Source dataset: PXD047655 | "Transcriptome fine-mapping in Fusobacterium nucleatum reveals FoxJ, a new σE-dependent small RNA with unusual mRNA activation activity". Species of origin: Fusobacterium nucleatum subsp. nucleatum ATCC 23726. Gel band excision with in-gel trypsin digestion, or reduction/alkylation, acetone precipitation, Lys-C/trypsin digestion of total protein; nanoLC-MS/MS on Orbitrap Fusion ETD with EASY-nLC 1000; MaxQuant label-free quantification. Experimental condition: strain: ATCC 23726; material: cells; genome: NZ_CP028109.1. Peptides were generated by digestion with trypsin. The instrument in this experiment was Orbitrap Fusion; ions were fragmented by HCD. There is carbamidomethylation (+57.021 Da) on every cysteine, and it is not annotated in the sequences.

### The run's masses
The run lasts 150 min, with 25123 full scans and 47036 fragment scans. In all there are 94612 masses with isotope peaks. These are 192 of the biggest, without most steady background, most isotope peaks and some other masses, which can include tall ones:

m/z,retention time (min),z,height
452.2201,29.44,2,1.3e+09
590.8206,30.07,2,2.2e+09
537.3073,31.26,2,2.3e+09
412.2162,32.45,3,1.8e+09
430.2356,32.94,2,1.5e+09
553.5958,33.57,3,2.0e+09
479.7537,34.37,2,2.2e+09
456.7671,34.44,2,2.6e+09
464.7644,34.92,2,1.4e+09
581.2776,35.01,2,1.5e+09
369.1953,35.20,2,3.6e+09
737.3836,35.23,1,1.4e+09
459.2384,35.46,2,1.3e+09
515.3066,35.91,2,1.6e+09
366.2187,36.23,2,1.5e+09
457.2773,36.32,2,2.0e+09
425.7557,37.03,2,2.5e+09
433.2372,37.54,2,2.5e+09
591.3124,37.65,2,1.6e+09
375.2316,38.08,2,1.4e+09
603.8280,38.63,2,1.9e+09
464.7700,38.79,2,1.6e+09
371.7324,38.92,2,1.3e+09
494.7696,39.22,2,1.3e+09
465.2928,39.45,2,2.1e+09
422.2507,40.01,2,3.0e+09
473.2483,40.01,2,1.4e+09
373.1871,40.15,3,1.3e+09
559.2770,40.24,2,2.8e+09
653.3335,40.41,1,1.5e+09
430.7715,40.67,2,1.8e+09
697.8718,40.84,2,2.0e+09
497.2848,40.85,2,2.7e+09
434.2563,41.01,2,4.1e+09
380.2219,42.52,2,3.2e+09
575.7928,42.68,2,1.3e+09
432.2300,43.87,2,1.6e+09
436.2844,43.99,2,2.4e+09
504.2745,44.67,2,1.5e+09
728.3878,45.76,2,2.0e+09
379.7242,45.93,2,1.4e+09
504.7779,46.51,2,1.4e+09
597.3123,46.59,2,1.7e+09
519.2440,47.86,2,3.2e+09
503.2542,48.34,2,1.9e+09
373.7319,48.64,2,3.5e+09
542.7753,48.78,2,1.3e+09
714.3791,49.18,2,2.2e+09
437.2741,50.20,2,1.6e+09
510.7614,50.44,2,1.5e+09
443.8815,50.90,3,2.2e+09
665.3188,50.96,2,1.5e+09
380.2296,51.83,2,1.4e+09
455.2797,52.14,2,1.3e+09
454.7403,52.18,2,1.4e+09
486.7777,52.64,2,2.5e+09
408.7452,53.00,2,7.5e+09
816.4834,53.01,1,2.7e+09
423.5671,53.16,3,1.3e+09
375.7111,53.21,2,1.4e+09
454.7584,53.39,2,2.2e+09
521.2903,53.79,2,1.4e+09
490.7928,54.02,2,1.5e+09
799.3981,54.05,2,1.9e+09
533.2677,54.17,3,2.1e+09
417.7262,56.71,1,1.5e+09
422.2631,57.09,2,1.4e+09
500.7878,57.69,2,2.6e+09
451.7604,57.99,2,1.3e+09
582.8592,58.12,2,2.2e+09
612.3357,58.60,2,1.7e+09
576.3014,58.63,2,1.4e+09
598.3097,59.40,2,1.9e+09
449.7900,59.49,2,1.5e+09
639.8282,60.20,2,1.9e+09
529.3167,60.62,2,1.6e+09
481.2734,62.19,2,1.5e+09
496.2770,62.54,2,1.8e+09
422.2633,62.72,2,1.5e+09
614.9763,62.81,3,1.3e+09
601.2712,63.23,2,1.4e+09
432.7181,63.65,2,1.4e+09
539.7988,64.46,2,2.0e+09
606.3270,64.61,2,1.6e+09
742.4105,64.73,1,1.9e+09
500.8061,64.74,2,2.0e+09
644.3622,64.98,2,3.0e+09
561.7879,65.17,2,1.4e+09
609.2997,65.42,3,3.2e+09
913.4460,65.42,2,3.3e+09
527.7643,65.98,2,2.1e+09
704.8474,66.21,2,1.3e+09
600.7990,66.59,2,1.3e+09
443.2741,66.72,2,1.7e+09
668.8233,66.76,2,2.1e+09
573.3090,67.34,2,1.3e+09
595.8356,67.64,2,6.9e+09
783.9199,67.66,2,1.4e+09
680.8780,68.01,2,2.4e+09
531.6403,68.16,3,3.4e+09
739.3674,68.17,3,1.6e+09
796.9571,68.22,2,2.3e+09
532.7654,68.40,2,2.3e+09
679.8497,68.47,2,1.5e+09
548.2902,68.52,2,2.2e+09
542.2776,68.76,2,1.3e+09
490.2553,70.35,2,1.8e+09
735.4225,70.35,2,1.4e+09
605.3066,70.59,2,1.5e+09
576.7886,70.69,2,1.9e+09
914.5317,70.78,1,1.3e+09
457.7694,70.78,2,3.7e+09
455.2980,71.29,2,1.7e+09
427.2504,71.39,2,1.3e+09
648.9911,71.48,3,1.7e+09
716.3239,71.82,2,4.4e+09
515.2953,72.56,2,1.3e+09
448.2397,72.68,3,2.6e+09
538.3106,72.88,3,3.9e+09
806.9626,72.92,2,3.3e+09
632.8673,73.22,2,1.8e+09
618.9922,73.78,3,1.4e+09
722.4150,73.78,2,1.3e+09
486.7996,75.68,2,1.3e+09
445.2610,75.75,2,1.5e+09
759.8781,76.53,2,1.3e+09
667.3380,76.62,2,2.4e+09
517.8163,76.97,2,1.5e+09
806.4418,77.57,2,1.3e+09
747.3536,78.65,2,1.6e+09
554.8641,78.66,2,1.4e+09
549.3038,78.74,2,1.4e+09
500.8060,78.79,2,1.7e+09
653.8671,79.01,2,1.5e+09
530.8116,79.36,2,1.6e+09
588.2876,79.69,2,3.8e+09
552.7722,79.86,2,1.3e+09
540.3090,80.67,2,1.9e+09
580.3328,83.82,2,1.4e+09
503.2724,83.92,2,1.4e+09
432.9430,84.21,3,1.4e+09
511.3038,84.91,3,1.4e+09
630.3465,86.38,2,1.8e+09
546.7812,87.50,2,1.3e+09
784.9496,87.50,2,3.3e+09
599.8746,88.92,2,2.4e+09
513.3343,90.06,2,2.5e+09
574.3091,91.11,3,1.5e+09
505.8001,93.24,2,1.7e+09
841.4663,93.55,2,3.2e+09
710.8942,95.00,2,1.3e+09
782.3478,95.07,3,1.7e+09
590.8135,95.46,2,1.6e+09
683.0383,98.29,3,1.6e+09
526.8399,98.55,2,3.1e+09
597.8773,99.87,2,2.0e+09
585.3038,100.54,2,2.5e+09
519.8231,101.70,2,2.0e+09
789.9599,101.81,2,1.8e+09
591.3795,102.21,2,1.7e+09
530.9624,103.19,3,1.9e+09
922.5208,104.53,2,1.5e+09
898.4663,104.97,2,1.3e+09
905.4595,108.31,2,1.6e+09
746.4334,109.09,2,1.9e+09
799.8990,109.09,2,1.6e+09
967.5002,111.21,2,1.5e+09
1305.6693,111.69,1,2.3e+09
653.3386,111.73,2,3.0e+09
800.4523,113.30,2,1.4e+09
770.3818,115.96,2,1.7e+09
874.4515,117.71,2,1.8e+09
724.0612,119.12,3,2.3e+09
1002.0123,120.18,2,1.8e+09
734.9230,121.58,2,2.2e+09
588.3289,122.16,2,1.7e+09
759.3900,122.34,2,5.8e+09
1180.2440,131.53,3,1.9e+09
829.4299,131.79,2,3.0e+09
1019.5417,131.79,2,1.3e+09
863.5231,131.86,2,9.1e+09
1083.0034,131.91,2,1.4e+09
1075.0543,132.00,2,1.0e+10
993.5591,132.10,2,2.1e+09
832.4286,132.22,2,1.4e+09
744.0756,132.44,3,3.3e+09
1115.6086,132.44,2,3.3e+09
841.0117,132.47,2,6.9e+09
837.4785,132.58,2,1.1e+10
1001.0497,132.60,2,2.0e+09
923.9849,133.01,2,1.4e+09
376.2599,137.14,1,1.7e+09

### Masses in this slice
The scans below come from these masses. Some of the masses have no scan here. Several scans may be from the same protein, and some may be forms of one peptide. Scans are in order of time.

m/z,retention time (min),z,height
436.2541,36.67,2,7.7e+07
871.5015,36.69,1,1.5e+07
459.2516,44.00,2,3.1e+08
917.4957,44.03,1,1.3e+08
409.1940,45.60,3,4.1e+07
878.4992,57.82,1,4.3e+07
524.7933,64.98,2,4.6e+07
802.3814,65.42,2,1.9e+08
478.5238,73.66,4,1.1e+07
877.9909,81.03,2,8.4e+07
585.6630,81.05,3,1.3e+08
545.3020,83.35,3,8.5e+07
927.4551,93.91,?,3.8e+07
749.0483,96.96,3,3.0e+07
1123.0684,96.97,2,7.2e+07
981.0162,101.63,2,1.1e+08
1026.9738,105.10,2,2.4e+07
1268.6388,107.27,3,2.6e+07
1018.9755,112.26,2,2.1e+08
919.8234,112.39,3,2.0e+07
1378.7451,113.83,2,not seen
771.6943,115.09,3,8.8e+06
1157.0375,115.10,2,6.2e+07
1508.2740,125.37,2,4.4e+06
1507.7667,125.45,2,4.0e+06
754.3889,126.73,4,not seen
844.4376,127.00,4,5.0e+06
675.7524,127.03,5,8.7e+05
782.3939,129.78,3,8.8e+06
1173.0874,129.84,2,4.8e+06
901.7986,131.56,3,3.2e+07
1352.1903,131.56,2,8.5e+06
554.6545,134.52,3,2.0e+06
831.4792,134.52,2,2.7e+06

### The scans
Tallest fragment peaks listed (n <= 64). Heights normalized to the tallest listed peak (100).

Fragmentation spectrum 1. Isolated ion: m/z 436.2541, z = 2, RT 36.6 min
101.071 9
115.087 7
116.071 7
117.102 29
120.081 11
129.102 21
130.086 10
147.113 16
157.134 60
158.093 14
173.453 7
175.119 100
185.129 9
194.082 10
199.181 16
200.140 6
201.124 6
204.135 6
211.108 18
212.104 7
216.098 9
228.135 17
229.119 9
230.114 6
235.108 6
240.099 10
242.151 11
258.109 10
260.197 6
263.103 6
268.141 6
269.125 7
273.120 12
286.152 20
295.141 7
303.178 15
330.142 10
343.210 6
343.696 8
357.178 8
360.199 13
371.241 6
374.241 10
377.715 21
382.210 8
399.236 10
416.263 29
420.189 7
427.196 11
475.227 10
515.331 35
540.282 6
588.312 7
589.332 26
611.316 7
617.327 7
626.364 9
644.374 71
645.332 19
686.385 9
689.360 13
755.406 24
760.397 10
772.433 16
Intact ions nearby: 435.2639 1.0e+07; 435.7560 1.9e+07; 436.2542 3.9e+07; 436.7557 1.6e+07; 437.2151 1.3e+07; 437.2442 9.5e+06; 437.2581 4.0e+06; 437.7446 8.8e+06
Fragment assignments:
101.071  imm Q
158.093  y1-NH3
175.119  y1
200.140  a2
201.124  int(EV-CO)
211.108  b2-NH3
228.135  b2
229.119  int(EV)
230.114  int(QE-CO)
240.099  int(QE-H2O)
242.151  int(LQ)
258.109  int(QE)
286.152  y2-NH3
303.178  y2
357.178  b3
377.715  y6-H2O^2
399.236  y3-NH3
416.263  y3
515.331  y4
626.364  y5-H2O
644.374  y5
755.406  y6-NH3
772.433  y6
Likeliest peptide: VQEVLQR (99%)

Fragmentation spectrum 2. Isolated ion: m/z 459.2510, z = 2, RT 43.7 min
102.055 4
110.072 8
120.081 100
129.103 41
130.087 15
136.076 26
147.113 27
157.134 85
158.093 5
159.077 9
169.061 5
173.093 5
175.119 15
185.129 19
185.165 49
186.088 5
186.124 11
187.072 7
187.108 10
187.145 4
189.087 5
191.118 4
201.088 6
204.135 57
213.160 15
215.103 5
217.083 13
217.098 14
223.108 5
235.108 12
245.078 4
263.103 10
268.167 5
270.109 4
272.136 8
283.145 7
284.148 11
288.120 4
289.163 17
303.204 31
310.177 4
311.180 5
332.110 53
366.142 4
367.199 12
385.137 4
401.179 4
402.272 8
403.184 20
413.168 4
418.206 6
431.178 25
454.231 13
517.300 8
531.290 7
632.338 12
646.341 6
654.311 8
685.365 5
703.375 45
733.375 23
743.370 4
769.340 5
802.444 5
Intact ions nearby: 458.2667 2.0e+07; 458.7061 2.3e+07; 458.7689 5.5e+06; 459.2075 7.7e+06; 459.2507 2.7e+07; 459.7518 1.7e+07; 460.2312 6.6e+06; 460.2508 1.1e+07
Fragment assignments:
102.055  imm E
129.103  y1-H2O
130.087  y1-NH3
147.113  y1
157.134  a2
185.129  b2
186.124  y2-H2O
187.108  y2-NH3
204.135  y2
303.204  y3
332.110  int(SED)
402.272  y4
431.178  int(SEDV)
517.300  y5
646.341  y6
733.375  y7
Likeliest peptide: ALSEDVVGK (99%)
Probably mixed in: FDAESYGK [z=2] - b2 263.103, y3 367.199, y4 454.231, y6 654.311, y7 769.340

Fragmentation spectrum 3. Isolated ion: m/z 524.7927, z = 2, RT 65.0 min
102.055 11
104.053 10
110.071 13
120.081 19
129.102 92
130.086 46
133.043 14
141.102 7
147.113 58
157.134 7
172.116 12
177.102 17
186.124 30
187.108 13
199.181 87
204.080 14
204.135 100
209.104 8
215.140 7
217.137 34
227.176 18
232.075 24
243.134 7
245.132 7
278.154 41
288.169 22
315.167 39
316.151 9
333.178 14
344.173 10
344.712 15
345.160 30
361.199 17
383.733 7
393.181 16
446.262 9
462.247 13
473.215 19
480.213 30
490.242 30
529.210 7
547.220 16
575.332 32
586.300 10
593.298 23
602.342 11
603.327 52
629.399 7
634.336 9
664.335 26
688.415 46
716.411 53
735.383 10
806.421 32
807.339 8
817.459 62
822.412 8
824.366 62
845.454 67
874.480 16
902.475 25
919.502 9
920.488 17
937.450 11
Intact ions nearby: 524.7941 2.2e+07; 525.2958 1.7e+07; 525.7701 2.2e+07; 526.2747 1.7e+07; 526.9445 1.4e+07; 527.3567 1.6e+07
Fragment assignments:
102.055  imm E
120.081  imm F
129.102  y1-H2O
130.086  y1-NH3
147.113  y1
177.102  a2
186.124  y2-H2O
187.108  y2-NH3
204.135  y2
315.167  y3-H2O
316.151  y3-NH3
333.178  y3
344.173  b3-NH3
361.199  b3
446.262  y4
462.247  a4
473.215  b4-NH3
490.242  b4
575.332  a5
586.300  b5-NH3
603.327  b5
688.415  a6
716.411  b6
817.459  a7
845.454  b7
874.480  a8
902.475  b8
Likeliest peptide: GFREILEGK (99%)
Probably mixed in: IICALSDMK [z=2] - b2 227.176, y2 278.154, y3 393.181, y4 480.213, y5 593.298, y6 664.335, y7 824.366, y8 937.450

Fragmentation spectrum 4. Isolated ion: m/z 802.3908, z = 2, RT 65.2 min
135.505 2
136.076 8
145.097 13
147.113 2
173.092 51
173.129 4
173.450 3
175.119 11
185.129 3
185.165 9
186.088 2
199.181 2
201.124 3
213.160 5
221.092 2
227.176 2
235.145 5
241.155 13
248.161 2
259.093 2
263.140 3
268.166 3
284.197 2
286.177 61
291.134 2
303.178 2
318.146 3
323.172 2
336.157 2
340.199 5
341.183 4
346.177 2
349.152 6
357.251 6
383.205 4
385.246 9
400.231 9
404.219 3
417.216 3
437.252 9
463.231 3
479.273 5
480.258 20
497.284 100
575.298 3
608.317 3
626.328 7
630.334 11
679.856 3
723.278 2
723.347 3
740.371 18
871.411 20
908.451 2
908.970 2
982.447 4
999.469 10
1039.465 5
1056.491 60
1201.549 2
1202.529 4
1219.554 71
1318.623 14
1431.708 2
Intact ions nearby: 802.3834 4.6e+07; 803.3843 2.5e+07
Fragment assignments:
136.076  imm Y
145.097  a2
173.092  b2
175.119  y1
185.129  int(AL)
185.165  int(LV-CO)
186.088  int(GQ)
213.160  int(LV)
221.092  int(YG)
235.145  int(VY-CO)
263.140  int(VY)
268.166  b3-H2O
284.197  int(ALV)
286.177  b3
303.178  y3
323.172  int(PPGA)
349.152  int(YGQ)
357.251  a4
383.205  y4-NH3
385.246  b4
400.231  y4
480.258  y5-NH3
497.284  y5
608.317  y6-H2O
626.328  y6
723.347  y7-NH3
740.371  y7
871.411  y8
982.447  y9-NH3
999.469  y9
1039.465  y10-NH3
1056.491  y10
1201.549  y11-H2O
1202.529  y11-NH3
1219.554  y11
1318.623  y12
1431.708  y13
Likeliest peptide: TALVYGQMNEPPGAR (90%)

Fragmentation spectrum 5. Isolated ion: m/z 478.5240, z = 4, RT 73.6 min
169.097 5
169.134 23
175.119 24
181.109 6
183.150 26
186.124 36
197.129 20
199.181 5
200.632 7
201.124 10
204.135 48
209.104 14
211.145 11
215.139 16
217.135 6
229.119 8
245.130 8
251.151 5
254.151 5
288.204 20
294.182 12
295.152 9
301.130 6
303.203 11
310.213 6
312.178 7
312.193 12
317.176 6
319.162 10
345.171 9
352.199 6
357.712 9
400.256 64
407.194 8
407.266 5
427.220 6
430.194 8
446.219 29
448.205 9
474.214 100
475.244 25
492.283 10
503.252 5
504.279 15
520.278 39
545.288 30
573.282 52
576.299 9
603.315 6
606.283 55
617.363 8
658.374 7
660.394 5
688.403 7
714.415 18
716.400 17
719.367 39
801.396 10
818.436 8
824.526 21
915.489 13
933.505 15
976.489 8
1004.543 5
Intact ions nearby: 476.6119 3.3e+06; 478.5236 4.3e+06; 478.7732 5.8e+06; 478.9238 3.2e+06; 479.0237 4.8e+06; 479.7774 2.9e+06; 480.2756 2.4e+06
Fragment assignments:
186.124  y2-H2O
200.632  y4^2
204.135  y2
254.151  int(PVG)
294.182  int(PIT-H2O)
303.203  y3
310.213  int(IPV)
312.193  int(PIT)
317.176  a3
345.171  b3
400.256  y4
446.219  a4
474.214  b4
545.288  a5
573.282  b5
801.396  b7
824.526  y8
Likeliest peptide: RGMEVIDTGKPITIPVGK (90%)

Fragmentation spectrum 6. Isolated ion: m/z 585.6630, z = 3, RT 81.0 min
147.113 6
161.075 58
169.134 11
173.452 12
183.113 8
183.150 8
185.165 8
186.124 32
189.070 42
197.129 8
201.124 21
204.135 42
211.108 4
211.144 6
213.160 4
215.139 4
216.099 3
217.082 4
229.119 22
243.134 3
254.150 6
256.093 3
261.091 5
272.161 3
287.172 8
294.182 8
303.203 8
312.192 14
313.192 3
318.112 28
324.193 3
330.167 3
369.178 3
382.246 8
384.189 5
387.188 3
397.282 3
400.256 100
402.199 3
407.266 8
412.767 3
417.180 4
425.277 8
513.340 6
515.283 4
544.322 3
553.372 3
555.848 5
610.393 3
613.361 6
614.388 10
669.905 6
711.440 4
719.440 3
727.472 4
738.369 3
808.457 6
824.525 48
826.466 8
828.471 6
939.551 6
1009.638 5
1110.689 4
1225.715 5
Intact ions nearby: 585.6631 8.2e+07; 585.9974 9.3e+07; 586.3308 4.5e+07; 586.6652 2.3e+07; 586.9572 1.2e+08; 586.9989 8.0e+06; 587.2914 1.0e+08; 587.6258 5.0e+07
Compared with scan 5, this peptide measures about 156.10 Da lighter. Recurring here: scan 5's y2, y3, y4 and y8. Moved by the same mass: scan 5's b3 to 189.070 (b2 here), b4 to 318.112 (b3 here), b5 to 417.180 (b4 here).
Fragment assignments:
147.113  y1
161.075  a2
169.134  int(PV-CO)
183.150  int(PI-CO)
185.165  int(VI-CO)
186.124  y2-H2O
189.070  b2
197.129  int(PV)
201.124  int(EV-CO)
204.135  y2
211.108  int(EV-H2O)
211.144  int(PI)
213.160  int(VI)
215.139  int(IT)
217.082  int(DT)
229.119  int(EV)
254.150  int(PVG)
261.091  int(ME)
287.172  int(TGK)
294.182  int(PIT-H2O)
303.203  y3
312.192  int(PIT)
318.112  b3
330.167  int(IDT)
382.246  y4-H2O
387.188  int(IDTG)
400.256  y4
402.199  int(DTGK)
412.767  y8^2
417.180  b4
425.277  int(PITI)
513.340  y5
555.848  y11^2
613.361  y12^2
614.388  y6
669.905  y13^2
719.440  y14^2
727.472  y7
824.525  y8
1009.638  y10
1110.689  y11
1225.715  y12
Likeliest peptide: GMEVIDTGKPITIPVGK (99%)

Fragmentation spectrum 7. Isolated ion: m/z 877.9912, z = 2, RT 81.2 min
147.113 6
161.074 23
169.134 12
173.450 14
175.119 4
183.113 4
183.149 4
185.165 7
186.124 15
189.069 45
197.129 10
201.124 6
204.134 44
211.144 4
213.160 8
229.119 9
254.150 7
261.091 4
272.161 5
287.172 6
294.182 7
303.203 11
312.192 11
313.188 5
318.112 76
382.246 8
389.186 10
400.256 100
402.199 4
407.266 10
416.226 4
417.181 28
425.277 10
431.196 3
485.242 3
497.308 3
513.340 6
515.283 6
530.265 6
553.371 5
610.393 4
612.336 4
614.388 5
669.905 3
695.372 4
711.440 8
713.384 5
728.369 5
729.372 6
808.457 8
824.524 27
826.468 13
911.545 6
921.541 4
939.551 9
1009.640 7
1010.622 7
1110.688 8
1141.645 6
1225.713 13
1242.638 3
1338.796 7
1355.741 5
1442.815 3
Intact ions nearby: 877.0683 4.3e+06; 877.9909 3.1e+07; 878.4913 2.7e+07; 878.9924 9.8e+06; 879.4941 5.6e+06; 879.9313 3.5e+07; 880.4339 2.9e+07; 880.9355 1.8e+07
Same neutral mass as scan 6, at another charge and at about the same time. Shared peaks include that scan's y4, y5, y6, y8, y10, y11, y12 and y13^2.
Fragment assignments:
147.113  y1
161.074  a2
169.134  int(PV-CO)
183.149  int(PI-CO)
185.165  int(VI-CO)
186.124  y2-H2O
189.069  b2
197.129  int(PV)
201.124  int(EV-CO)
204.134  y2
211.144  int(PI)
213.160  int(VI)
229.119  int(EV)
254.150  int(PVG)
261.091  int(ME)
287.172  int(TGK)
294.182  int(PIT-H2O)
303.203  y3
312.192  int(PIT)
318.112  b3
382.246  y4-H2O
389.186  a4
400.256  y4
402.199  int(DTGK)
417.181  b4
425.277  int(PITI)
513.340  y5
530.265  b5
614.388  y6
669.905  y13^2
824.524  y8
1009.640  y10
1110.688  y11
1225.713  y12
1242.638  b12
1338.796  y13
Likeliest peptide: GMEVIDTGKPITIPVGK (99%)

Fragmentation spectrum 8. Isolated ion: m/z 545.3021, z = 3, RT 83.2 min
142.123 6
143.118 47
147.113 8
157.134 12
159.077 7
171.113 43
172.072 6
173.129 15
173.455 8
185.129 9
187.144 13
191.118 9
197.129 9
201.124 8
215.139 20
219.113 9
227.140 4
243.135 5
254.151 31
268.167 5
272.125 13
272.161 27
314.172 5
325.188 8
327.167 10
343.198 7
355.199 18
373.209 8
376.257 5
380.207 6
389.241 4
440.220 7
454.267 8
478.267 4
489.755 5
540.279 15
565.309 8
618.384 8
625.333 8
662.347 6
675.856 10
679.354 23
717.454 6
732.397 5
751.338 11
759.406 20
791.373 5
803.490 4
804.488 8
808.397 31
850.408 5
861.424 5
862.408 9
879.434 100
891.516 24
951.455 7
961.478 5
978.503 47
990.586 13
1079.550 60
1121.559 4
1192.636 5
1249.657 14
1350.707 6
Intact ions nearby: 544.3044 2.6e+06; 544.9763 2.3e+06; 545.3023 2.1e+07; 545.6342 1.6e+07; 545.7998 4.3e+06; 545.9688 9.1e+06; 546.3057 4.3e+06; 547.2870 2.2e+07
Fragment assignments:
143.118  a2
147.113  y1
157.134  int(AL-CO)
159.077  int(TG)
171.113  b2
173.129  int(TV-CO)
185.129  int(AL)
187.144  int(LT-CO)
197.129  int(LT-H2O)
201.124  int(TV)
215.139  int(LT)
254.151  int(LTG-H2O)
272.161  int(LTG)
343.198  int(ALTG)
373.209  int(TGLT)
440.220  y7^2
489.755  y8^2
540.279  y9^2
565.309  y4
625.333  y11^2
675.856  y12^2
679.354  y5
732.397  y13^2
759.406  y14-NH3^2
791.373  y6-NH3
808.397  y6
861.424  y7-H2O
862.408  y7-NH3
879.434  y7
961.478  y8-NH3
978.503  y8
1079.550  y9
1192.636  y10
1249.657  y11
1350.707  y12
Likeliest peptide: VALTGLTVAENFRDK (99%)

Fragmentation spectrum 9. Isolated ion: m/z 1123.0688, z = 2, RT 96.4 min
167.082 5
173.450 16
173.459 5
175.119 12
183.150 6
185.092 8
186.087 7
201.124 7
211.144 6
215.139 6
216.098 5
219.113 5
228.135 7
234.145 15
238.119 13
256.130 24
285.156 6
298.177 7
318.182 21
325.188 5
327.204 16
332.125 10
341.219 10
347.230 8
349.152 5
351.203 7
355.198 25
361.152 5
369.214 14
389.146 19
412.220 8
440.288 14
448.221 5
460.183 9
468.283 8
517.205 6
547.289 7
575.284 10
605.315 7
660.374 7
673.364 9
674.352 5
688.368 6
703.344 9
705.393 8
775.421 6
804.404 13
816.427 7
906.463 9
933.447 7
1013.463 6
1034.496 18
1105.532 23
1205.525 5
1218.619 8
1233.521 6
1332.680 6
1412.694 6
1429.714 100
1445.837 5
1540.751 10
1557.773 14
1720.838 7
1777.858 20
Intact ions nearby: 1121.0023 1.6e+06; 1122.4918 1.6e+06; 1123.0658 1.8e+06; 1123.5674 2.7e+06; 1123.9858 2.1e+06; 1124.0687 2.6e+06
Fragment assignments:
167.082  int(PS-H2O)
175.119  y1
183.150  a2
185.092  int(PS)
211.144  b2
228.135  int(NL)
238.119  int(PSA-H2O)
256.130  int(PSA)
298.177  b3
325.188  int(PNL)
341.219  a4
349.152  int(GYQ)
351.203  b4-H2O
355.198  int(PSAV)
369.214  b4
389.146  int(EMGA)
412.220  int(PSAVG)
440.288  a5
448.221  int(VGYQ)
468.283  b5
575.284  int(PSAVGY)
660.374  a7
673.364  y6
688.368  b7
804.404  y7
816.427  b8
933.447  y8
1034.496  y9
1105.532  y10
1218.619  y11
1412.694  y13-NH3
1429.714  y13
1540.751  y14-NH3
1557.773  y14
1720.838  y15
1777.858  y16
Likeliest peptide: IPSAVGYQPNLATEMGALQER (99%)

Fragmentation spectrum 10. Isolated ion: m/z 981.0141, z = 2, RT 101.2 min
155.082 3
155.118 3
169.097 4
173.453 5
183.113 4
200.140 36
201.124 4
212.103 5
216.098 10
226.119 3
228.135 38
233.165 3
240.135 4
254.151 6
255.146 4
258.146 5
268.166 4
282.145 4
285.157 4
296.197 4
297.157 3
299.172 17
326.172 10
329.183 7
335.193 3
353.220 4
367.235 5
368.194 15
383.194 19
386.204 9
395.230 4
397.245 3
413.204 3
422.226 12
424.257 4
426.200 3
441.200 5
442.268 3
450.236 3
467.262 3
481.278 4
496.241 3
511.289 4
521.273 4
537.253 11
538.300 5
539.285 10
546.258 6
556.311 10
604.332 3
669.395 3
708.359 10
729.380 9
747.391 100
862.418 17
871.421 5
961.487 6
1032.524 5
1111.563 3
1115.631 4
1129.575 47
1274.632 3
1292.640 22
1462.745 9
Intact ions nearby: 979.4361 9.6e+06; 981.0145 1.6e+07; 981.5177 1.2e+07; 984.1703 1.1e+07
Fragment assignments:
169.097  int(PA)
183.113  int(SL-H2O)
200.140  a2
201.124  int(SL)
228.135  b2
240.135  int(SLG-H2O)
258.146  int(SLG)
268.166  int(PAV)
282.145  b3-NH3
299.172  b3
326.172  int(DPL)
329.183  int(ASLG)
335.193  y3
368.194  b4-H2O
383.194  int(PAVD)
386.204  b4
413.204  int(PLDS)
422.226  y4
441.200  int(DPLD)
481.278  b5-H2O
537.253  y5
538.300  b6-H2O
539.285  b6-NH3
556.311  b6
669.395  b7
729.380  y7-H2O
747.391  y7
862.418  y8
961.487  y9
1032.524  y10
1111.563  y11-H2O
1129.575  y11
1274.632  y12-H2O
1292.640  y12
1462.745  y14
Likeliest peptide: NIASLGIYPAVDPLDSTSK (99%)

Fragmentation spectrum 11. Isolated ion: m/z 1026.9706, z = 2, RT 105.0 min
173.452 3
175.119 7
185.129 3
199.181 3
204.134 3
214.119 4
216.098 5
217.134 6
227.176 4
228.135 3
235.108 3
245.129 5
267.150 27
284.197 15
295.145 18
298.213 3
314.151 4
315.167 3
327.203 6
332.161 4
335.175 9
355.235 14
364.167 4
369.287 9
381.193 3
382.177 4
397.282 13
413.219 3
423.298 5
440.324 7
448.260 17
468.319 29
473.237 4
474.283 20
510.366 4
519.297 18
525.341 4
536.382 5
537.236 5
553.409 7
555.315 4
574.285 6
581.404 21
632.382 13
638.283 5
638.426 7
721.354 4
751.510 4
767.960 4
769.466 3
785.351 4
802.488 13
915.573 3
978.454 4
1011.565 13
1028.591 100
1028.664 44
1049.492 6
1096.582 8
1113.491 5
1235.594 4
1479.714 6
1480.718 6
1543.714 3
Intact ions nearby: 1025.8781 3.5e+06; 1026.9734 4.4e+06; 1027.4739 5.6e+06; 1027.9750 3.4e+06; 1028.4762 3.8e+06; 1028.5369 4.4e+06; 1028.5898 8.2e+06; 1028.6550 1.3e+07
Fragment assignments:
204.134  y2
267.150  a2
295.145  b2
315.167  y3-H2O
364.167  b3-H2O
382.177  b3
473.237  y5-CH4SO
537.236  y5
574.285  y6-CH4SO
638.283  y6
721.354  y7-CH4SO
785.351  y7
978.454  y9-CH4SO
1049.492  y10-CH4SO
1113.491  y10
1235.594  y12-CH4SO
1479.714  y14-CH4SO
1480.718  y14-CH4SO iso1
1543.714  y14
Likeliest peptide: FFSQPFSVAEQFTGM[+15.9949]EGK (90%)

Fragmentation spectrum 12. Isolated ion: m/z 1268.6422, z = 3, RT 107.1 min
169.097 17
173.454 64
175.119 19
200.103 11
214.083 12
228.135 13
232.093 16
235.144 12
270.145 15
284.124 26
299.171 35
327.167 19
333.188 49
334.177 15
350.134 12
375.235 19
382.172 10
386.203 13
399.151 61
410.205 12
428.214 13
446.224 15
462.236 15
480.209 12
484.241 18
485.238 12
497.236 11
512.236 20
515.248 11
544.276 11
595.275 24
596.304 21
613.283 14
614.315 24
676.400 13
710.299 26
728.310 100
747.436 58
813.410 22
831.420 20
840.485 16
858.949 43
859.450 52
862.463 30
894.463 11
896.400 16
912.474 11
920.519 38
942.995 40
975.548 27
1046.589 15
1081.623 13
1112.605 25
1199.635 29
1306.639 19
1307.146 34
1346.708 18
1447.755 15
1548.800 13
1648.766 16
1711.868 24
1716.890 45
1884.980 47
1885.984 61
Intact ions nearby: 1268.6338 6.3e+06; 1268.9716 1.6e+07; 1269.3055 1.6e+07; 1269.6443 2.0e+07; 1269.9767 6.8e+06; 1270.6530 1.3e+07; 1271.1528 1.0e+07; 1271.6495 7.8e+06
Fragment assignments:
169.097  int(PA)
175.119  y1
200.103  int(QA)
214.083  b3-H2O
228.135  int(VQ)
232.093  b3
270.145  int(PAT)
284.124  int(PAD)
299.171  int(VQA)
327.167  b4-H2O
334.177  int(AVY)
375.235  y3
386.203  int(SVQA)
399.151  int(PADD)
428.214  b5-H2O
446.224  b5
462.236  int(QAVY)
512.236  int(PADDL)
515.248  b6-H2O
613.283  int(PADDLT)
614.315  b7-H2O
676.400  y6
747.436  y7
813.410  b9-H2O
831.420  b9
858.949  y16^2
859.450  y16^2 iso1
862.463  y8
894.463  y17^2
912.474  b10-H2O
942.995  y18^2
975.548  y9
1112.605  y10
1199.635  y11
1306.639  y25^2
1307.146  y25^2 iso1
1346.708  y12
1447.755  y13
1548.800  y14
1716.890  y16
1884.980  y18
1885.984  y18 iso1
Likeliest peptide: SGSITSVQAVYVPADDLTDPAPATTFSHLDATTVLSR (99%)

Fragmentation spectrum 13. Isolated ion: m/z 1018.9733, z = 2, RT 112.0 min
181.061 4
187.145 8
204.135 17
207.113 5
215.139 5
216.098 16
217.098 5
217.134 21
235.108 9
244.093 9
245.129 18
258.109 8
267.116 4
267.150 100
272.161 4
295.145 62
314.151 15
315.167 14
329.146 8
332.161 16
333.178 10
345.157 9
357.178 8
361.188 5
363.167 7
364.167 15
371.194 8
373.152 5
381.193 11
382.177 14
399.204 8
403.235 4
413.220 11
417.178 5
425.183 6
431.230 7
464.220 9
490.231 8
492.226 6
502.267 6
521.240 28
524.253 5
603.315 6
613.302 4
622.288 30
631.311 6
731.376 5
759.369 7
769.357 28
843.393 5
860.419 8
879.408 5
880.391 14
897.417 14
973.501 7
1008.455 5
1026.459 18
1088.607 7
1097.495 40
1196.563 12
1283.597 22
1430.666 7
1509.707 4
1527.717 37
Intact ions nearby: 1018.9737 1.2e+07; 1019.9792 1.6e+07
Compared with scan 11, the neutral mass is about 15.99 Da lighter. Shared peaks include that scan's b2, b3 and y2. Shifted by that mass: scan 11's y5 to 521.240, y6 to 622.288, y7 to 769.357, y10 to 1097.495, y14 to 1527.717.
Fragment assignments:
204.135  y2
207.113  int(FS-CO)
216.098  int(SQ)
217.098  int(FS-H2O)
217.134  int(PF-CO)
235.108  int(FS)
245.129  int(PF)
258.109  int(EQ)
267.150  a2
295.145  b2
314.151  int(PFS-H2O)
315.167  y3-H2O
329.146  int(AEQ)
332.161  int(PFS)
333.178  y3
345.157  int(FSQ-H2O)
363.167  int(FSQ)
364.167  b3-H2O
382.177  b3
431.230  int(PFSV)
464.220  y4
492.226  b4-H2O
502.267  int(PFSVA)
521.240  y5
622.288  y6
631.311  int(PFSVAE)
769.357  y7
879.408  y8-H2O
880.391  y8-NH3
897.417  y8
1008.455  y9-H2O
1026.459  y9
1097.495  y10
1196.563  y11
1283.597  y12
1430.666  y13
1509.707  y14-H2O
1527.717  y14
Likeliest peptide: FFSQPFSVAEQFTGMEGK (99%)

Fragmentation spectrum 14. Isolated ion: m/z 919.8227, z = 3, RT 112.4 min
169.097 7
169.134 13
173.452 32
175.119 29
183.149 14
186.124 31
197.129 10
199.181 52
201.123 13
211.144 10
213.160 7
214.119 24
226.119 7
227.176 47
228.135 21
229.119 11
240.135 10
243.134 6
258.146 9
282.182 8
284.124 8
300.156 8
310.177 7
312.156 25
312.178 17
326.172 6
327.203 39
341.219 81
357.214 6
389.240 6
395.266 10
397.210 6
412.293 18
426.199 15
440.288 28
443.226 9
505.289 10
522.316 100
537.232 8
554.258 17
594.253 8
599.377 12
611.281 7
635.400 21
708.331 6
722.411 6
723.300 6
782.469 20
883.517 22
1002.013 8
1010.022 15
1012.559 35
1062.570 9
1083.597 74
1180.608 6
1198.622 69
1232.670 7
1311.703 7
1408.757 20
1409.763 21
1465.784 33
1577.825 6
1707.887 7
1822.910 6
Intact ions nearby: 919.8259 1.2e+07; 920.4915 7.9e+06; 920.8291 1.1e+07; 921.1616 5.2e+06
Fragment assignments:
169.134  int(PV-CO)
175.119  y1
183.149  int(PL-CO)
186.124  int(NV-CO)
197.129  int(PV)
199.181  a2
201.123  int(LN[+0.9840]-CO)
211.144  int(PL)
213.160  int(VL)
214.119  int(NV)
227.176  b2
228.135  int(LN)
229.119  int(LN[+0.9840])
284.124  int(GEP)
300.156  int(LGE)
312.156  int(PVD)
312.178  y2
326.172  int(EPV)
327.203  int(LNV)
341.219  b3
397.210  int(LGEP)
412.293  a4
426.199  int(PVDN)
440.288  b4
505.289  y4-NH3
522.316  y4
554.258  int(PVDNQ)
611.281  int(PVDNQG)
635.400  y5
722.411  b7-NH3
782.469  y6
883.517  y7
1010.022  y18^2
1012.559  y8
1083.597  y9
1180.608  y10-H2O
1198.622  y10
1311.703  y11
1408.757  y12
1409.763  y12 iso1
1465.784  y13
1707.887  y15
1822.910  y16
Likeliest peptide: ILNVLGEPVDNQGPLN[+0.9840]AETFLPIHR (50%); or ILNVLGEPVDNQGPIN[+0.9840]AETFLPIHR (50%)
I/L variants: identical fragment masses.

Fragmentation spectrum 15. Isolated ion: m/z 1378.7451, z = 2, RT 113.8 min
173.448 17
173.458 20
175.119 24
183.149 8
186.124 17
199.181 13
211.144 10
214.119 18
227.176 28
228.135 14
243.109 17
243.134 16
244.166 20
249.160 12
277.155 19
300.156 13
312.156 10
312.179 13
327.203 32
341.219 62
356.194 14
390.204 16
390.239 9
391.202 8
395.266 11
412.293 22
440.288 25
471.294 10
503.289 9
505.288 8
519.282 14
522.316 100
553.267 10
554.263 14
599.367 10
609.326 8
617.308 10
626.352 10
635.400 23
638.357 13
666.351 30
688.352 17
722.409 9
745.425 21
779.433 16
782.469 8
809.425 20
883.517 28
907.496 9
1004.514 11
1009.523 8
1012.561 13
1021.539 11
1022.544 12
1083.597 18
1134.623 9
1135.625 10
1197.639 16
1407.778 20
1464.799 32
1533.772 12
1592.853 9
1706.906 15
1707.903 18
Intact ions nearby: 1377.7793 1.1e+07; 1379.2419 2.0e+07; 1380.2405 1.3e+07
Fragment assignments:
175.119  y1
183.149  int(PL-CO)
186.124  int(NV-CO)
199.181  a2
211.144  int(PL)
214.119  int(NV)
227.176  b2
228.135  int(LN)
243.109  int(NQ)
300.156  int(LGE)
312.156  int(PVD)
312.179  y2
327.203  int(LNV)
341.219  b3
412.293  a4
440.288  b4
471.294  int(FLPI)
505.288  y4-NH3
522.316  y4
635.400  y5
722.409  b7-NH3
782.469  y6
883.517  y7
1009.523  y18^2
1012.561  y8
1083.597  y9
1197.639  y10
1407.778  y12
1464.799  y13
1592.853  y14
1706.906  y15
1707.903  y15 iso1
Likeliest peptide: ILNVLGEPVDNQGPLNAETFLPIHR (50%); or ILNVLGEPVDNQGPINAETFLPIHR (50%)
I/L variants: identical fragment masses.

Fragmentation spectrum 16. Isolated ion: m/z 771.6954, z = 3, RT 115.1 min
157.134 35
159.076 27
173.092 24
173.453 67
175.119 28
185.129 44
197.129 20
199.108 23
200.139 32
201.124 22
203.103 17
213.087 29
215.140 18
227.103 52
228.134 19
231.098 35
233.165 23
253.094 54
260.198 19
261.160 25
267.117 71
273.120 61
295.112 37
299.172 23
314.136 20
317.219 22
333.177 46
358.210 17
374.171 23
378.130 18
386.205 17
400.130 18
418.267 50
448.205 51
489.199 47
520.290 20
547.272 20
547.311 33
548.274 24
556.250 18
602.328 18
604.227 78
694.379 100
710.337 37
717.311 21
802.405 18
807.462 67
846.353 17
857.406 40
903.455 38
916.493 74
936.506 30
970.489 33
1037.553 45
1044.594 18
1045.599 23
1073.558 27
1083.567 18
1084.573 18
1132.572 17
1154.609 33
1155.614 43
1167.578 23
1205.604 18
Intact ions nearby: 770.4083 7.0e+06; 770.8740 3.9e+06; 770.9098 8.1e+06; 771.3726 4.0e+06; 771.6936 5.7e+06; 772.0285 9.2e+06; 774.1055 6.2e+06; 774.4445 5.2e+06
Fragment assignments:
173.092  a2
201.124  y4-NH3^2
260.198  y2
317.219  y3
374.171  int(PEF)
378.130  int(FDD)
418.267  y4
489.199  int(PEFD)
547.311  y5
604.227  int(PEFDD)
694.379  y6
717.311  int(PEFDDL)
807.462  y7
936.506  y8
1037.553  y9
Likeliest peptide: EAPEFDDLETETEIFETGIK (90%)
Probably mixed in: SANIALLFYVDGEK [z=2] - b2 159.076, b3 273.120, y3 333.177, b4 386.205, y4 448.205, y5 547.272, y6 710.337, y7 857.406, y8 970.489, y10 1154.609

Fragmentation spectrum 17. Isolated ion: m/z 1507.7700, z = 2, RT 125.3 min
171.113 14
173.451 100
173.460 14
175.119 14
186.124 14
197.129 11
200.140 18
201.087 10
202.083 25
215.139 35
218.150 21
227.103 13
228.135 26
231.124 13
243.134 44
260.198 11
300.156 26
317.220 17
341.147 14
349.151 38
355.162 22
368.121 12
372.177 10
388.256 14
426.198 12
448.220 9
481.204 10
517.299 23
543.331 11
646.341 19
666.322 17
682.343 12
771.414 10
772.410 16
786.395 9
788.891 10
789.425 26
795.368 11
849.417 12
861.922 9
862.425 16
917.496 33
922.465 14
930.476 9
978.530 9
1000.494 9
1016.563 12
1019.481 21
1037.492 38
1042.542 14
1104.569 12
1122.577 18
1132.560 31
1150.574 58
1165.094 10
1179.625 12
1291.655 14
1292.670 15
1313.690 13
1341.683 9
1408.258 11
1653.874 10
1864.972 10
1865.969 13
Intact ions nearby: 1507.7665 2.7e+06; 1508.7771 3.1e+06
Fragment assignments:
200.140  y2-H2O
215.139  a2
218.150  y2
243.134  b2
300.156  int(LEG)
317.220  y3
355.162  int(PEQ)
368.121  int(HDD)
372.177  int(IEE)
388.256  y4
426.198  int(PEQA)
481.204  int(HDDI)
517.299  y5
646.341  y6
789.425  b7-H2O
861.922  b15^2
862.425  b15^2 iso1
917.496  y9
922.465  b8
1016.563  y10
1019.481  b9-H2O
1037.492  b9
1104.569  y20^2
1122.577  a10
1132.560  b10-H2O
1150.574  b10
1179.625  y11
1864.972  y17
1865.969  y17 iso1
Likeliest peptide: EILEGKHDDIPEQAFLYVGTIEEAVAK (99%)

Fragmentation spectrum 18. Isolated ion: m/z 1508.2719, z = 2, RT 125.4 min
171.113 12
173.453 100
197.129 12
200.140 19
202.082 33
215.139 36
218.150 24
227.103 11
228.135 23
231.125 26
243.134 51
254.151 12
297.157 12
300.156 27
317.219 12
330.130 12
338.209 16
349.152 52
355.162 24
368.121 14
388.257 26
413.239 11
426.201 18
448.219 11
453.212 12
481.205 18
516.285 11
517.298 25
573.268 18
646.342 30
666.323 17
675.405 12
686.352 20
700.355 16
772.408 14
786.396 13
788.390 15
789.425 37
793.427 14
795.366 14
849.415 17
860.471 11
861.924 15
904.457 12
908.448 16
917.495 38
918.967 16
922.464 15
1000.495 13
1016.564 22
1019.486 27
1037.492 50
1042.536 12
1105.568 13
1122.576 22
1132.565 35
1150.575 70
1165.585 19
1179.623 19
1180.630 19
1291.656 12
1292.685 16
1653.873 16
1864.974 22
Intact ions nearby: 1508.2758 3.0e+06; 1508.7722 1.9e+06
Fragment assignments:
171.113  int(AV)
200.140  y2-H2O
215.139  a2
218.150  y2
227.103  int(PE)
243.134  b2
300.156  int(LEG)
317.219  y3
330.130  int(EEA)
338.209  b3-H2O
355.162  int(PEQ)
368.121  int(HDD)
388.257  y4
413.239  int(ILEG)
426.201  int(PEQA)
481.205  int(HDDI)
517.298  y5
573.268  int(PEQAF)
646.342  y6
686.352  int(PEQAFL)
788.390  b14^2
789.425  b7-H2O
860.471  y8
861.924  b15^2
904.457  b8-H2O
917.495  y9
922.464  b8
1016.564  y10
1019.486  b9-H2O
1037.492  b9
1122.576  a10
1132.565  b10-H2O
1150.575  b10
1179.623  y11
1180.630  y11 iso1
1864.974  y17
Likeliest peptide: EILEGKHDDIPEQAFLYVGTIEEAVAK at M+1 (98%)

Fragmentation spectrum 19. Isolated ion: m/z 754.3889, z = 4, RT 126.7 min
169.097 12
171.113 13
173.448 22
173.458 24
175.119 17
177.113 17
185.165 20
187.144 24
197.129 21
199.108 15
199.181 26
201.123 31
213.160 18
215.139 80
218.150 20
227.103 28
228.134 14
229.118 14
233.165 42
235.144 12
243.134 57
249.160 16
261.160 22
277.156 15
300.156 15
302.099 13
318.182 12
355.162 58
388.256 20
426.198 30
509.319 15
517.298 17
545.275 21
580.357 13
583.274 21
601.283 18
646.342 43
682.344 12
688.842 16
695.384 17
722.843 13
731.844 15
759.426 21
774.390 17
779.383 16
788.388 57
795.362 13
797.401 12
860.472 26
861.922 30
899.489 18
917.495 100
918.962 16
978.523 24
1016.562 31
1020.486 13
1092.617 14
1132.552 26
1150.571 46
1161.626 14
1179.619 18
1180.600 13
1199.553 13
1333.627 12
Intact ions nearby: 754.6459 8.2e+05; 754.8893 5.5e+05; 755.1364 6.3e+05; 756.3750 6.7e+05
Same neutral mass as scan 17, at another charge. Shared peaks include scan 17's b15^2, y2, y4, y5, y6, y9, y10 and y11.
Fragment assignments:
171.113  int(AV)
199.108  int(PE-CO)
201.123  y2-NH3
215.139  a2
218.150  y2
227.103  int(PE)
229.118  int(DI)
233.165  int(FL-CO)
243.134  b2
249.160  int(LY-CO)
261.160  int(FL)
277.156  int(LY)
300.156  int(LEG)
355.162  int(PEQ)
388.256  y4
426.198  int(PEQA)
517.298  y5
646.342  y6
688.842  b12^2
759.426  y7
779.383  b14-H2O^2
788.388  b14^2
860.472  y8
861.922  b15^2
899.489  y9-H2O
917.495  y9
1016.562  y10
1150.571  b10
1161.626  y11-H2O
1179.619  y11
Likeliest peptide: EILEGKHDDIPEQAFLYVGTIEEAVAK (99%)

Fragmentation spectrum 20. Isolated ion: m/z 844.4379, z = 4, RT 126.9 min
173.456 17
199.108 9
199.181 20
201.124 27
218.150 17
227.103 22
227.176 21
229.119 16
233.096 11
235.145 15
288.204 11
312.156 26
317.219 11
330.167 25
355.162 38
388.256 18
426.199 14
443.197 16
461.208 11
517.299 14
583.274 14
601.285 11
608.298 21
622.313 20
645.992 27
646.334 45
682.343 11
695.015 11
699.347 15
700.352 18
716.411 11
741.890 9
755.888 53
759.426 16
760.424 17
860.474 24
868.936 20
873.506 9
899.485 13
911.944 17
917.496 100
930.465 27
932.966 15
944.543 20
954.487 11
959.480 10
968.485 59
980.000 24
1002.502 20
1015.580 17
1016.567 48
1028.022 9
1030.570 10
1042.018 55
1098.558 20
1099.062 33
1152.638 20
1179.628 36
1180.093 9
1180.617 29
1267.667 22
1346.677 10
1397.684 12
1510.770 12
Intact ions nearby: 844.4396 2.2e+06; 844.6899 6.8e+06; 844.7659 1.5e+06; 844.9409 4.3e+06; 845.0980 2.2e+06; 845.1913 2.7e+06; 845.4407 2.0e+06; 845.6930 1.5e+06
Against scan 19, the neutral mass is about 360.20 Da heavier. Shared peaks include that scan's y2, y4, y5, y7, y8, y9, y10 and y11. Moved by the same mass, divided by the ion's charge: scan 19's b10 to 1510.770 (b13 here), b12^2 to 868.936 (b15^2 here), b14^2 to 968.485 (b17^2 here), b15^2 to 1042.018 (b18^2 here).
Fragment assignments:
199.108  int(PE-CO)
199.181  int(IL-CO)
201.124  y2-NH3
218.150  y2
227.103  int(PE)
227.176  int(IL)
229.119  int(DI)
317.219  y3
355.162  int(PEQ)
388.256  y4
426.199  int(PEQA)
517.299  y5
622.313  b16^3
645.992  b17^3
695.015  b18^3
699.347  b12^2
716.411  b6
755.888  b13^2
759.426  y7
860.474  y8
868.936  b15^2
899.485  y9-H2O
917.496  y9
932.966  b16^2
959.480  b17-H2O^2
968.485  b17^2
1016.567  y10
1030.570  b9
1042.018  b18^2
1098.558  b19^2
1099.062  b19^2 iso1
1179.628  y11
1180.093  b20^2
1397.684  b12
1510.770  b13
Likeliest peptide: GFREILEGKHDDIPEQAFLYVGTIEEAVAK (99%)

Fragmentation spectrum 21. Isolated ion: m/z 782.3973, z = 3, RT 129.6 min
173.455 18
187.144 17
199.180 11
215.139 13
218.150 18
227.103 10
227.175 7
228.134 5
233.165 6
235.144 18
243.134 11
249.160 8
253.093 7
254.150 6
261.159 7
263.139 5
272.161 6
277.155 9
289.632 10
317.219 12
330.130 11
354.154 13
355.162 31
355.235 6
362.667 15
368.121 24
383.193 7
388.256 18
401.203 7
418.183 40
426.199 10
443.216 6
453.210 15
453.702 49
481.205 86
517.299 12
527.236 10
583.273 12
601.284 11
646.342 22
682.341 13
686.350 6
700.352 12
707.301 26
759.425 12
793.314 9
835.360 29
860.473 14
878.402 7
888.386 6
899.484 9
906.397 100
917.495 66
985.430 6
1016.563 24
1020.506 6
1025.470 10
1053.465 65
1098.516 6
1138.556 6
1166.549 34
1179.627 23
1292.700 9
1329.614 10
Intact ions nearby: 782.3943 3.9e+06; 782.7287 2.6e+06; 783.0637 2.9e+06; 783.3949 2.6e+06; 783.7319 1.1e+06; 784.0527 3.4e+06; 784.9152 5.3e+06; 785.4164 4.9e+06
Against scan 17, this peptide measures about 669.36 Da lighter. Recurring here: scan 17's y2, y3, y4, y5, y6, y9, y10 and y11. Shifted by that mass, divided by the ion's charge: scan 17's b15^2 to 527.236 (b9^2 here).
Fragment assignments:
187.144  int(TI-CO)
215.139  int(TI)
218.150  y2
227.103  int(PE)
233.165  int(FL-CO)
235.144  int(YV-CO)
243.134  int(IE)
249.160  int(LY-CO)
253.093  b2
254.150  int(GTI-H2O)
261.159  int(FL)
263.139  int(YV)
272.161  int(GTI)
277.155  int(LY)
289.632  b5^2
317.219  y3
330.130  int(EEA)
354.154  b6^2
355.162  int(PEQ)
368.121  b3
388.256  y4
401.203  int(GTIE)
418.183  b7^2
426.199  int(PEQA)
443.216  int(IEEA)
453.210  a4
453.702  b8^2
481.205  b4
517.299  y5
527.236  b9^2
646.342  y6
686.350  int(PEQAFL)
707.301  b6
759.425  y7
835.360  b7
860.473  y8
878.402  a8
888.386  b8-H2O
899.484  y9-H2O
906.397  b8
917.495  y9
1016.563  y10
1025.470  a9
1053.465  b9
1138.556  a10
1166.549  b10
1179.627  y11
1292.700  y12
1329.614  b11
Likeliest peptide: HDDIPEQAFLYVGTIEEAVAK (99%)

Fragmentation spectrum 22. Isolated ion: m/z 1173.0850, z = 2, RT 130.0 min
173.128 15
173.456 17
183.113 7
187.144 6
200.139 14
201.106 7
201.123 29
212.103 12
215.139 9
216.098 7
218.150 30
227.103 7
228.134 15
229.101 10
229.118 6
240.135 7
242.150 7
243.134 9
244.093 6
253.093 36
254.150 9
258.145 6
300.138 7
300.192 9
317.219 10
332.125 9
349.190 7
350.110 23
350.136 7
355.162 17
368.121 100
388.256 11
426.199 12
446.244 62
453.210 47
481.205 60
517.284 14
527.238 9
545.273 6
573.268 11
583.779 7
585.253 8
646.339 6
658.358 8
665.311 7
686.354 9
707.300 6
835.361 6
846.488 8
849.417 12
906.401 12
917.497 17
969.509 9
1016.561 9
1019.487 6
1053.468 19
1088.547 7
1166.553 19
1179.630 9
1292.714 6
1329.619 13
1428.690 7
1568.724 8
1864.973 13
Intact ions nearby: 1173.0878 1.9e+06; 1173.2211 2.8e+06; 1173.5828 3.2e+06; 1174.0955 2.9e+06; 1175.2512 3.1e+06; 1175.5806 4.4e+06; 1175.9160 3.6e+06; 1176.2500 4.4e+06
The same neutral mass as scan 21, in a different charge state and at about the same time. Recurring here: scan 21's y2, y3, y4, y6, y9, y10, y11 and y12.
Fragment assignments:
187.144  int(TI-CO)
200.139  y2-H2O
201.123  y2-NH3
215.139  int(TI)
218.150  y2
227.103  int(PE)
229.118  int(DI)
240.135  int(VGT-H2O)
242.150  int(AVA)
243.134  int(IE)
253.093  b2
258.145  int(VGT)
300.192  y3-NH3
317.219  y3
350.110  b3-H2O
355.162  int(PEQ)
368.121  b3
388.256  y4
426.199  int(PEQA)
453.210  a4
481.205  b4
573.268  int(PEQAF)
583.779  b10^2
646.339  y6
665.311  b11^2
686.354  int(PEQAFL)
707.300  b6
835.361  b7
906.401  b8
917.497  y9
1016.561  y10
1053.468  b9
1166.553  b10
1179.630  y11
1292.714  y12
1329.619  b11
1428.690  b12
1864.973  y17
Likeliest peptide: HDDIPEQAFLYVGTIEEAVAK (99%)

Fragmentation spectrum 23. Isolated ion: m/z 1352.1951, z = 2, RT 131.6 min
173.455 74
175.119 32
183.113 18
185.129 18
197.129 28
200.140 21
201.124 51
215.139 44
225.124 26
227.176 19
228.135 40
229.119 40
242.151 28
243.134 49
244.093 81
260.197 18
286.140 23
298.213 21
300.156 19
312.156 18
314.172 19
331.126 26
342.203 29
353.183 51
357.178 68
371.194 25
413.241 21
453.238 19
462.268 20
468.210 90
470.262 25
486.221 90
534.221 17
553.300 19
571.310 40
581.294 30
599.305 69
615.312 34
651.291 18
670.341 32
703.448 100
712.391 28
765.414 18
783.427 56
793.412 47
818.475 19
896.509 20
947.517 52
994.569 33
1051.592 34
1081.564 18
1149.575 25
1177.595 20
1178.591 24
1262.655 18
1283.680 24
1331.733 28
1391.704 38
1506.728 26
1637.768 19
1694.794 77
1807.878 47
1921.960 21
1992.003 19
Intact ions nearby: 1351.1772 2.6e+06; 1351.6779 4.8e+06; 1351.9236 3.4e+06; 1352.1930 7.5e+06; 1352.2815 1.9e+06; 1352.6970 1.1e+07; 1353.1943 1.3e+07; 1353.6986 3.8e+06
Fragment assignments:
175.119  y1
183.113  int(LS-H2O)
185.129  int(IA)
201.124  int(LS)
215.139  a2
225.124  b2-H2O
227.176  int(II)
229.119  int(DI)
242.151  int(LQ)
243.134  b2
244.093  int(QD)
298.213  int(IIA)
342.203  int(DII)
353.183  b3-H2O
357.178  int(LQD)
371.194  b3
413.241  int(DIIA)
462.268  y4
468.210  b4-H2O
470.262  int(LQDI)
486.221  b4
571.310  a5
581.294  b5-H2O
599.305  b5
703.448  y6
712.391  b6
765.414  b7-H2O
783.427  b7
818.475  y7
896.509  b8
947.517  y8
1149.575  y10
1262.655  y11
1391.704  y12
1506.728  y13
1637.768  y14
1694.794  y15
1807.878  y16
1992.003  y18
Likeliest peptide: ELQDIIAILGMDELSDEDKLTVSR (99%)

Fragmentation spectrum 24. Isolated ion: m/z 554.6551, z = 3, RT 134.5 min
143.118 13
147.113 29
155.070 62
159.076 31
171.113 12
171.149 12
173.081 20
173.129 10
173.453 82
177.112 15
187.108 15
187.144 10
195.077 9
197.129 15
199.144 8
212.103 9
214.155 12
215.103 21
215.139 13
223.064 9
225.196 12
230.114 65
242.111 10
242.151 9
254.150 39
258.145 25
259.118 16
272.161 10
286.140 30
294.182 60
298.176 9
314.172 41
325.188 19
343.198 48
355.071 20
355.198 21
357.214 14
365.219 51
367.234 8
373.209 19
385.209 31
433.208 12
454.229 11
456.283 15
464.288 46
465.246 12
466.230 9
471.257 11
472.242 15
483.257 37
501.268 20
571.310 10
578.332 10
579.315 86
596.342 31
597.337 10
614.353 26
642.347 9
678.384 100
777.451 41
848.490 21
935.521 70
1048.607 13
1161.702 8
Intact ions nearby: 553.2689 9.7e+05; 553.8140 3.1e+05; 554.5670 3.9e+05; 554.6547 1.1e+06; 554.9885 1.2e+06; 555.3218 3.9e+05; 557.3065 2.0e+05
Fragment assignments:
143.118  int(AV-CO)
147.113  y1
159.076  b2
171.113  int(AV)
171.149  int(VV-CO)
187.108  int(VD-CO)
187.144  int(TI-CO)
197.129  int(TI-H2O)
199.144  int(VV)
212.103  int(TQ-H2O)
214.155  int(QI-CO)
215.103  int(VD)
215.139  int(TI)
230.114  int(TQ)
242.151  int(QI)
254.150  b3-H2O
258.145  int(SAV)
272.161  b3
286.140  int(DVA)
294.182  y2
314.172  int(VVD)
325.188  int(ITQ-H2O)
343.198  int(ITQ)
355.198  b4-H2O
357.214  int(SAVV)
365.219  y3
373.209  b4
385.209  int(AVVD)
433.208  int(DVAF)
456.283  int(ITQI)
464.288  y4
483.257  b5-H2O
501.268  b5
579.315  y5
596.342  b6-H2O
614.353  b6
678.384  y6
777.451  y7
848.490  y8
935.521  y9
1048.607  y10
Likeliest peptide: GTITQIISAVVDVAFK (99%)

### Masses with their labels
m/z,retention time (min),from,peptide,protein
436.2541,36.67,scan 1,VQEVLQR,atpD
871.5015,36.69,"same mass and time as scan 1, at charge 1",VQEVLQR,atpD
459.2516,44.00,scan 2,ALSEDVVGK,atpD
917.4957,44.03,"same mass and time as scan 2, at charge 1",ALSEDVVGK,atpD
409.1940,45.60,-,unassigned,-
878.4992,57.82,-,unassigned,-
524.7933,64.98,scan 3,GFREILEGK,atpD
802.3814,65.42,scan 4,TALVYGQMNEPPGAR,atpD
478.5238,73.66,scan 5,RGMEVIDTGKPITIPVGK,atpD
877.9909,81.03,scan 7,GMEVIDTGKPITIPVGK,atpD
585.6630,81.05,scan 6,GMEVIDTGKPITIPVGK,atpD
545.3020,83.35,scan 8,VALTGLTVAENFRDK,atpD
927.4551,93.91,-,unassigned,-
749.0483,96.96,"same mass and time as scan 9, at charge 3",IPSAVGYQPNLATEMGALQER,atpD
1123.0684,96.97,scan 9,IPSAVGYQPNLATEMGALQER,atpD
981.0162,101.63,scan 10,NIASLGIYPAVDPLDSTSK,atpD
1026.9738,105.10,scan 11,FFSQPFSVAEQFTGM[+15.9949]EGK,atpD
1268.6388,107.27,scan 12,SGSITSVQAVYVPADDLTDPAPATTFSHLDATTVLSR,atpD
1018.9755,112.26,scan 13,FFSQPFSVAEQFTGMEGK,atpD
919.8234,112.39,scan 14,ILNVLGEPVDNQGPLN[+0.9840]AETFLPIHR (I or L uncertain),atpD
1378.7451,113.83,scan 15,ILNVLGEPVDNQGPLNAETFLPIHR (I or L uncertain),atpD
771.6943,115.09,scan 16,EAPEFDDLETETEIFETGIK,atpD
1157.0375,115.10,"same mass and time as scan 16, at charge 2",EAPEFDDLETETEIFETGIK,atpD
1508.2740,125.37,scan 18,EILEGKHDDIPEQAFLYVGTIEEAVAK at M+1,atpD
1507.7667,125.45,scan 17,EILEGKHDDIPEQAFLYVGTIEEAVAK,atpD
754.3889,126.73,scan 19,EILEGKHDDIPEQAFLYVGTIEEAVAK,atpD
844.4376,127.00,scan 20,GFREILEGKHDDIPEQAFLYVGTIEEAVAK,atpD
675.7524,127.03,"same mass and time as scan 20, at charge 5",GFREILEGKHDDIPEQAFLYVGTIEEAVAK,atpD
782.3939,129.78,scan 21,HDDIPEQAFLYVGTIEEAVAK,atpD
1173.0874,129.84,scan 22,HDDIPEQAFLYVGTIEEAVAK,atpD
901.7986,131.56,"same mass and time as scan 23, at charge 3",ELQDIIAILGMDELSDEDKLTVSR,atpD
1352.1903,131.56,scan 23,ELQDIIAILGMDELSDEDKLTVSR,atpD
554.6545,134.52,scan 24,GTITQIISAVVDVAFK,a variant or close relative of atpD
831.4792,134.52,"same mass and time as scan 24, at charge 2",GTITQIISAVVDVAFK,a variant or close relative of atpD

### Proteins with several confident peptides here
- Scans 1, 2, 3, 4, 5, 6, 7, 8, 9, 10, 11, 12, 13, 14, 15, 16, 17, 18, 19, 20, 21, 22, 23 and 24: 18 peptides of ATP synthase subunit beta (atpD, Q8RGE2) or of its close relatives.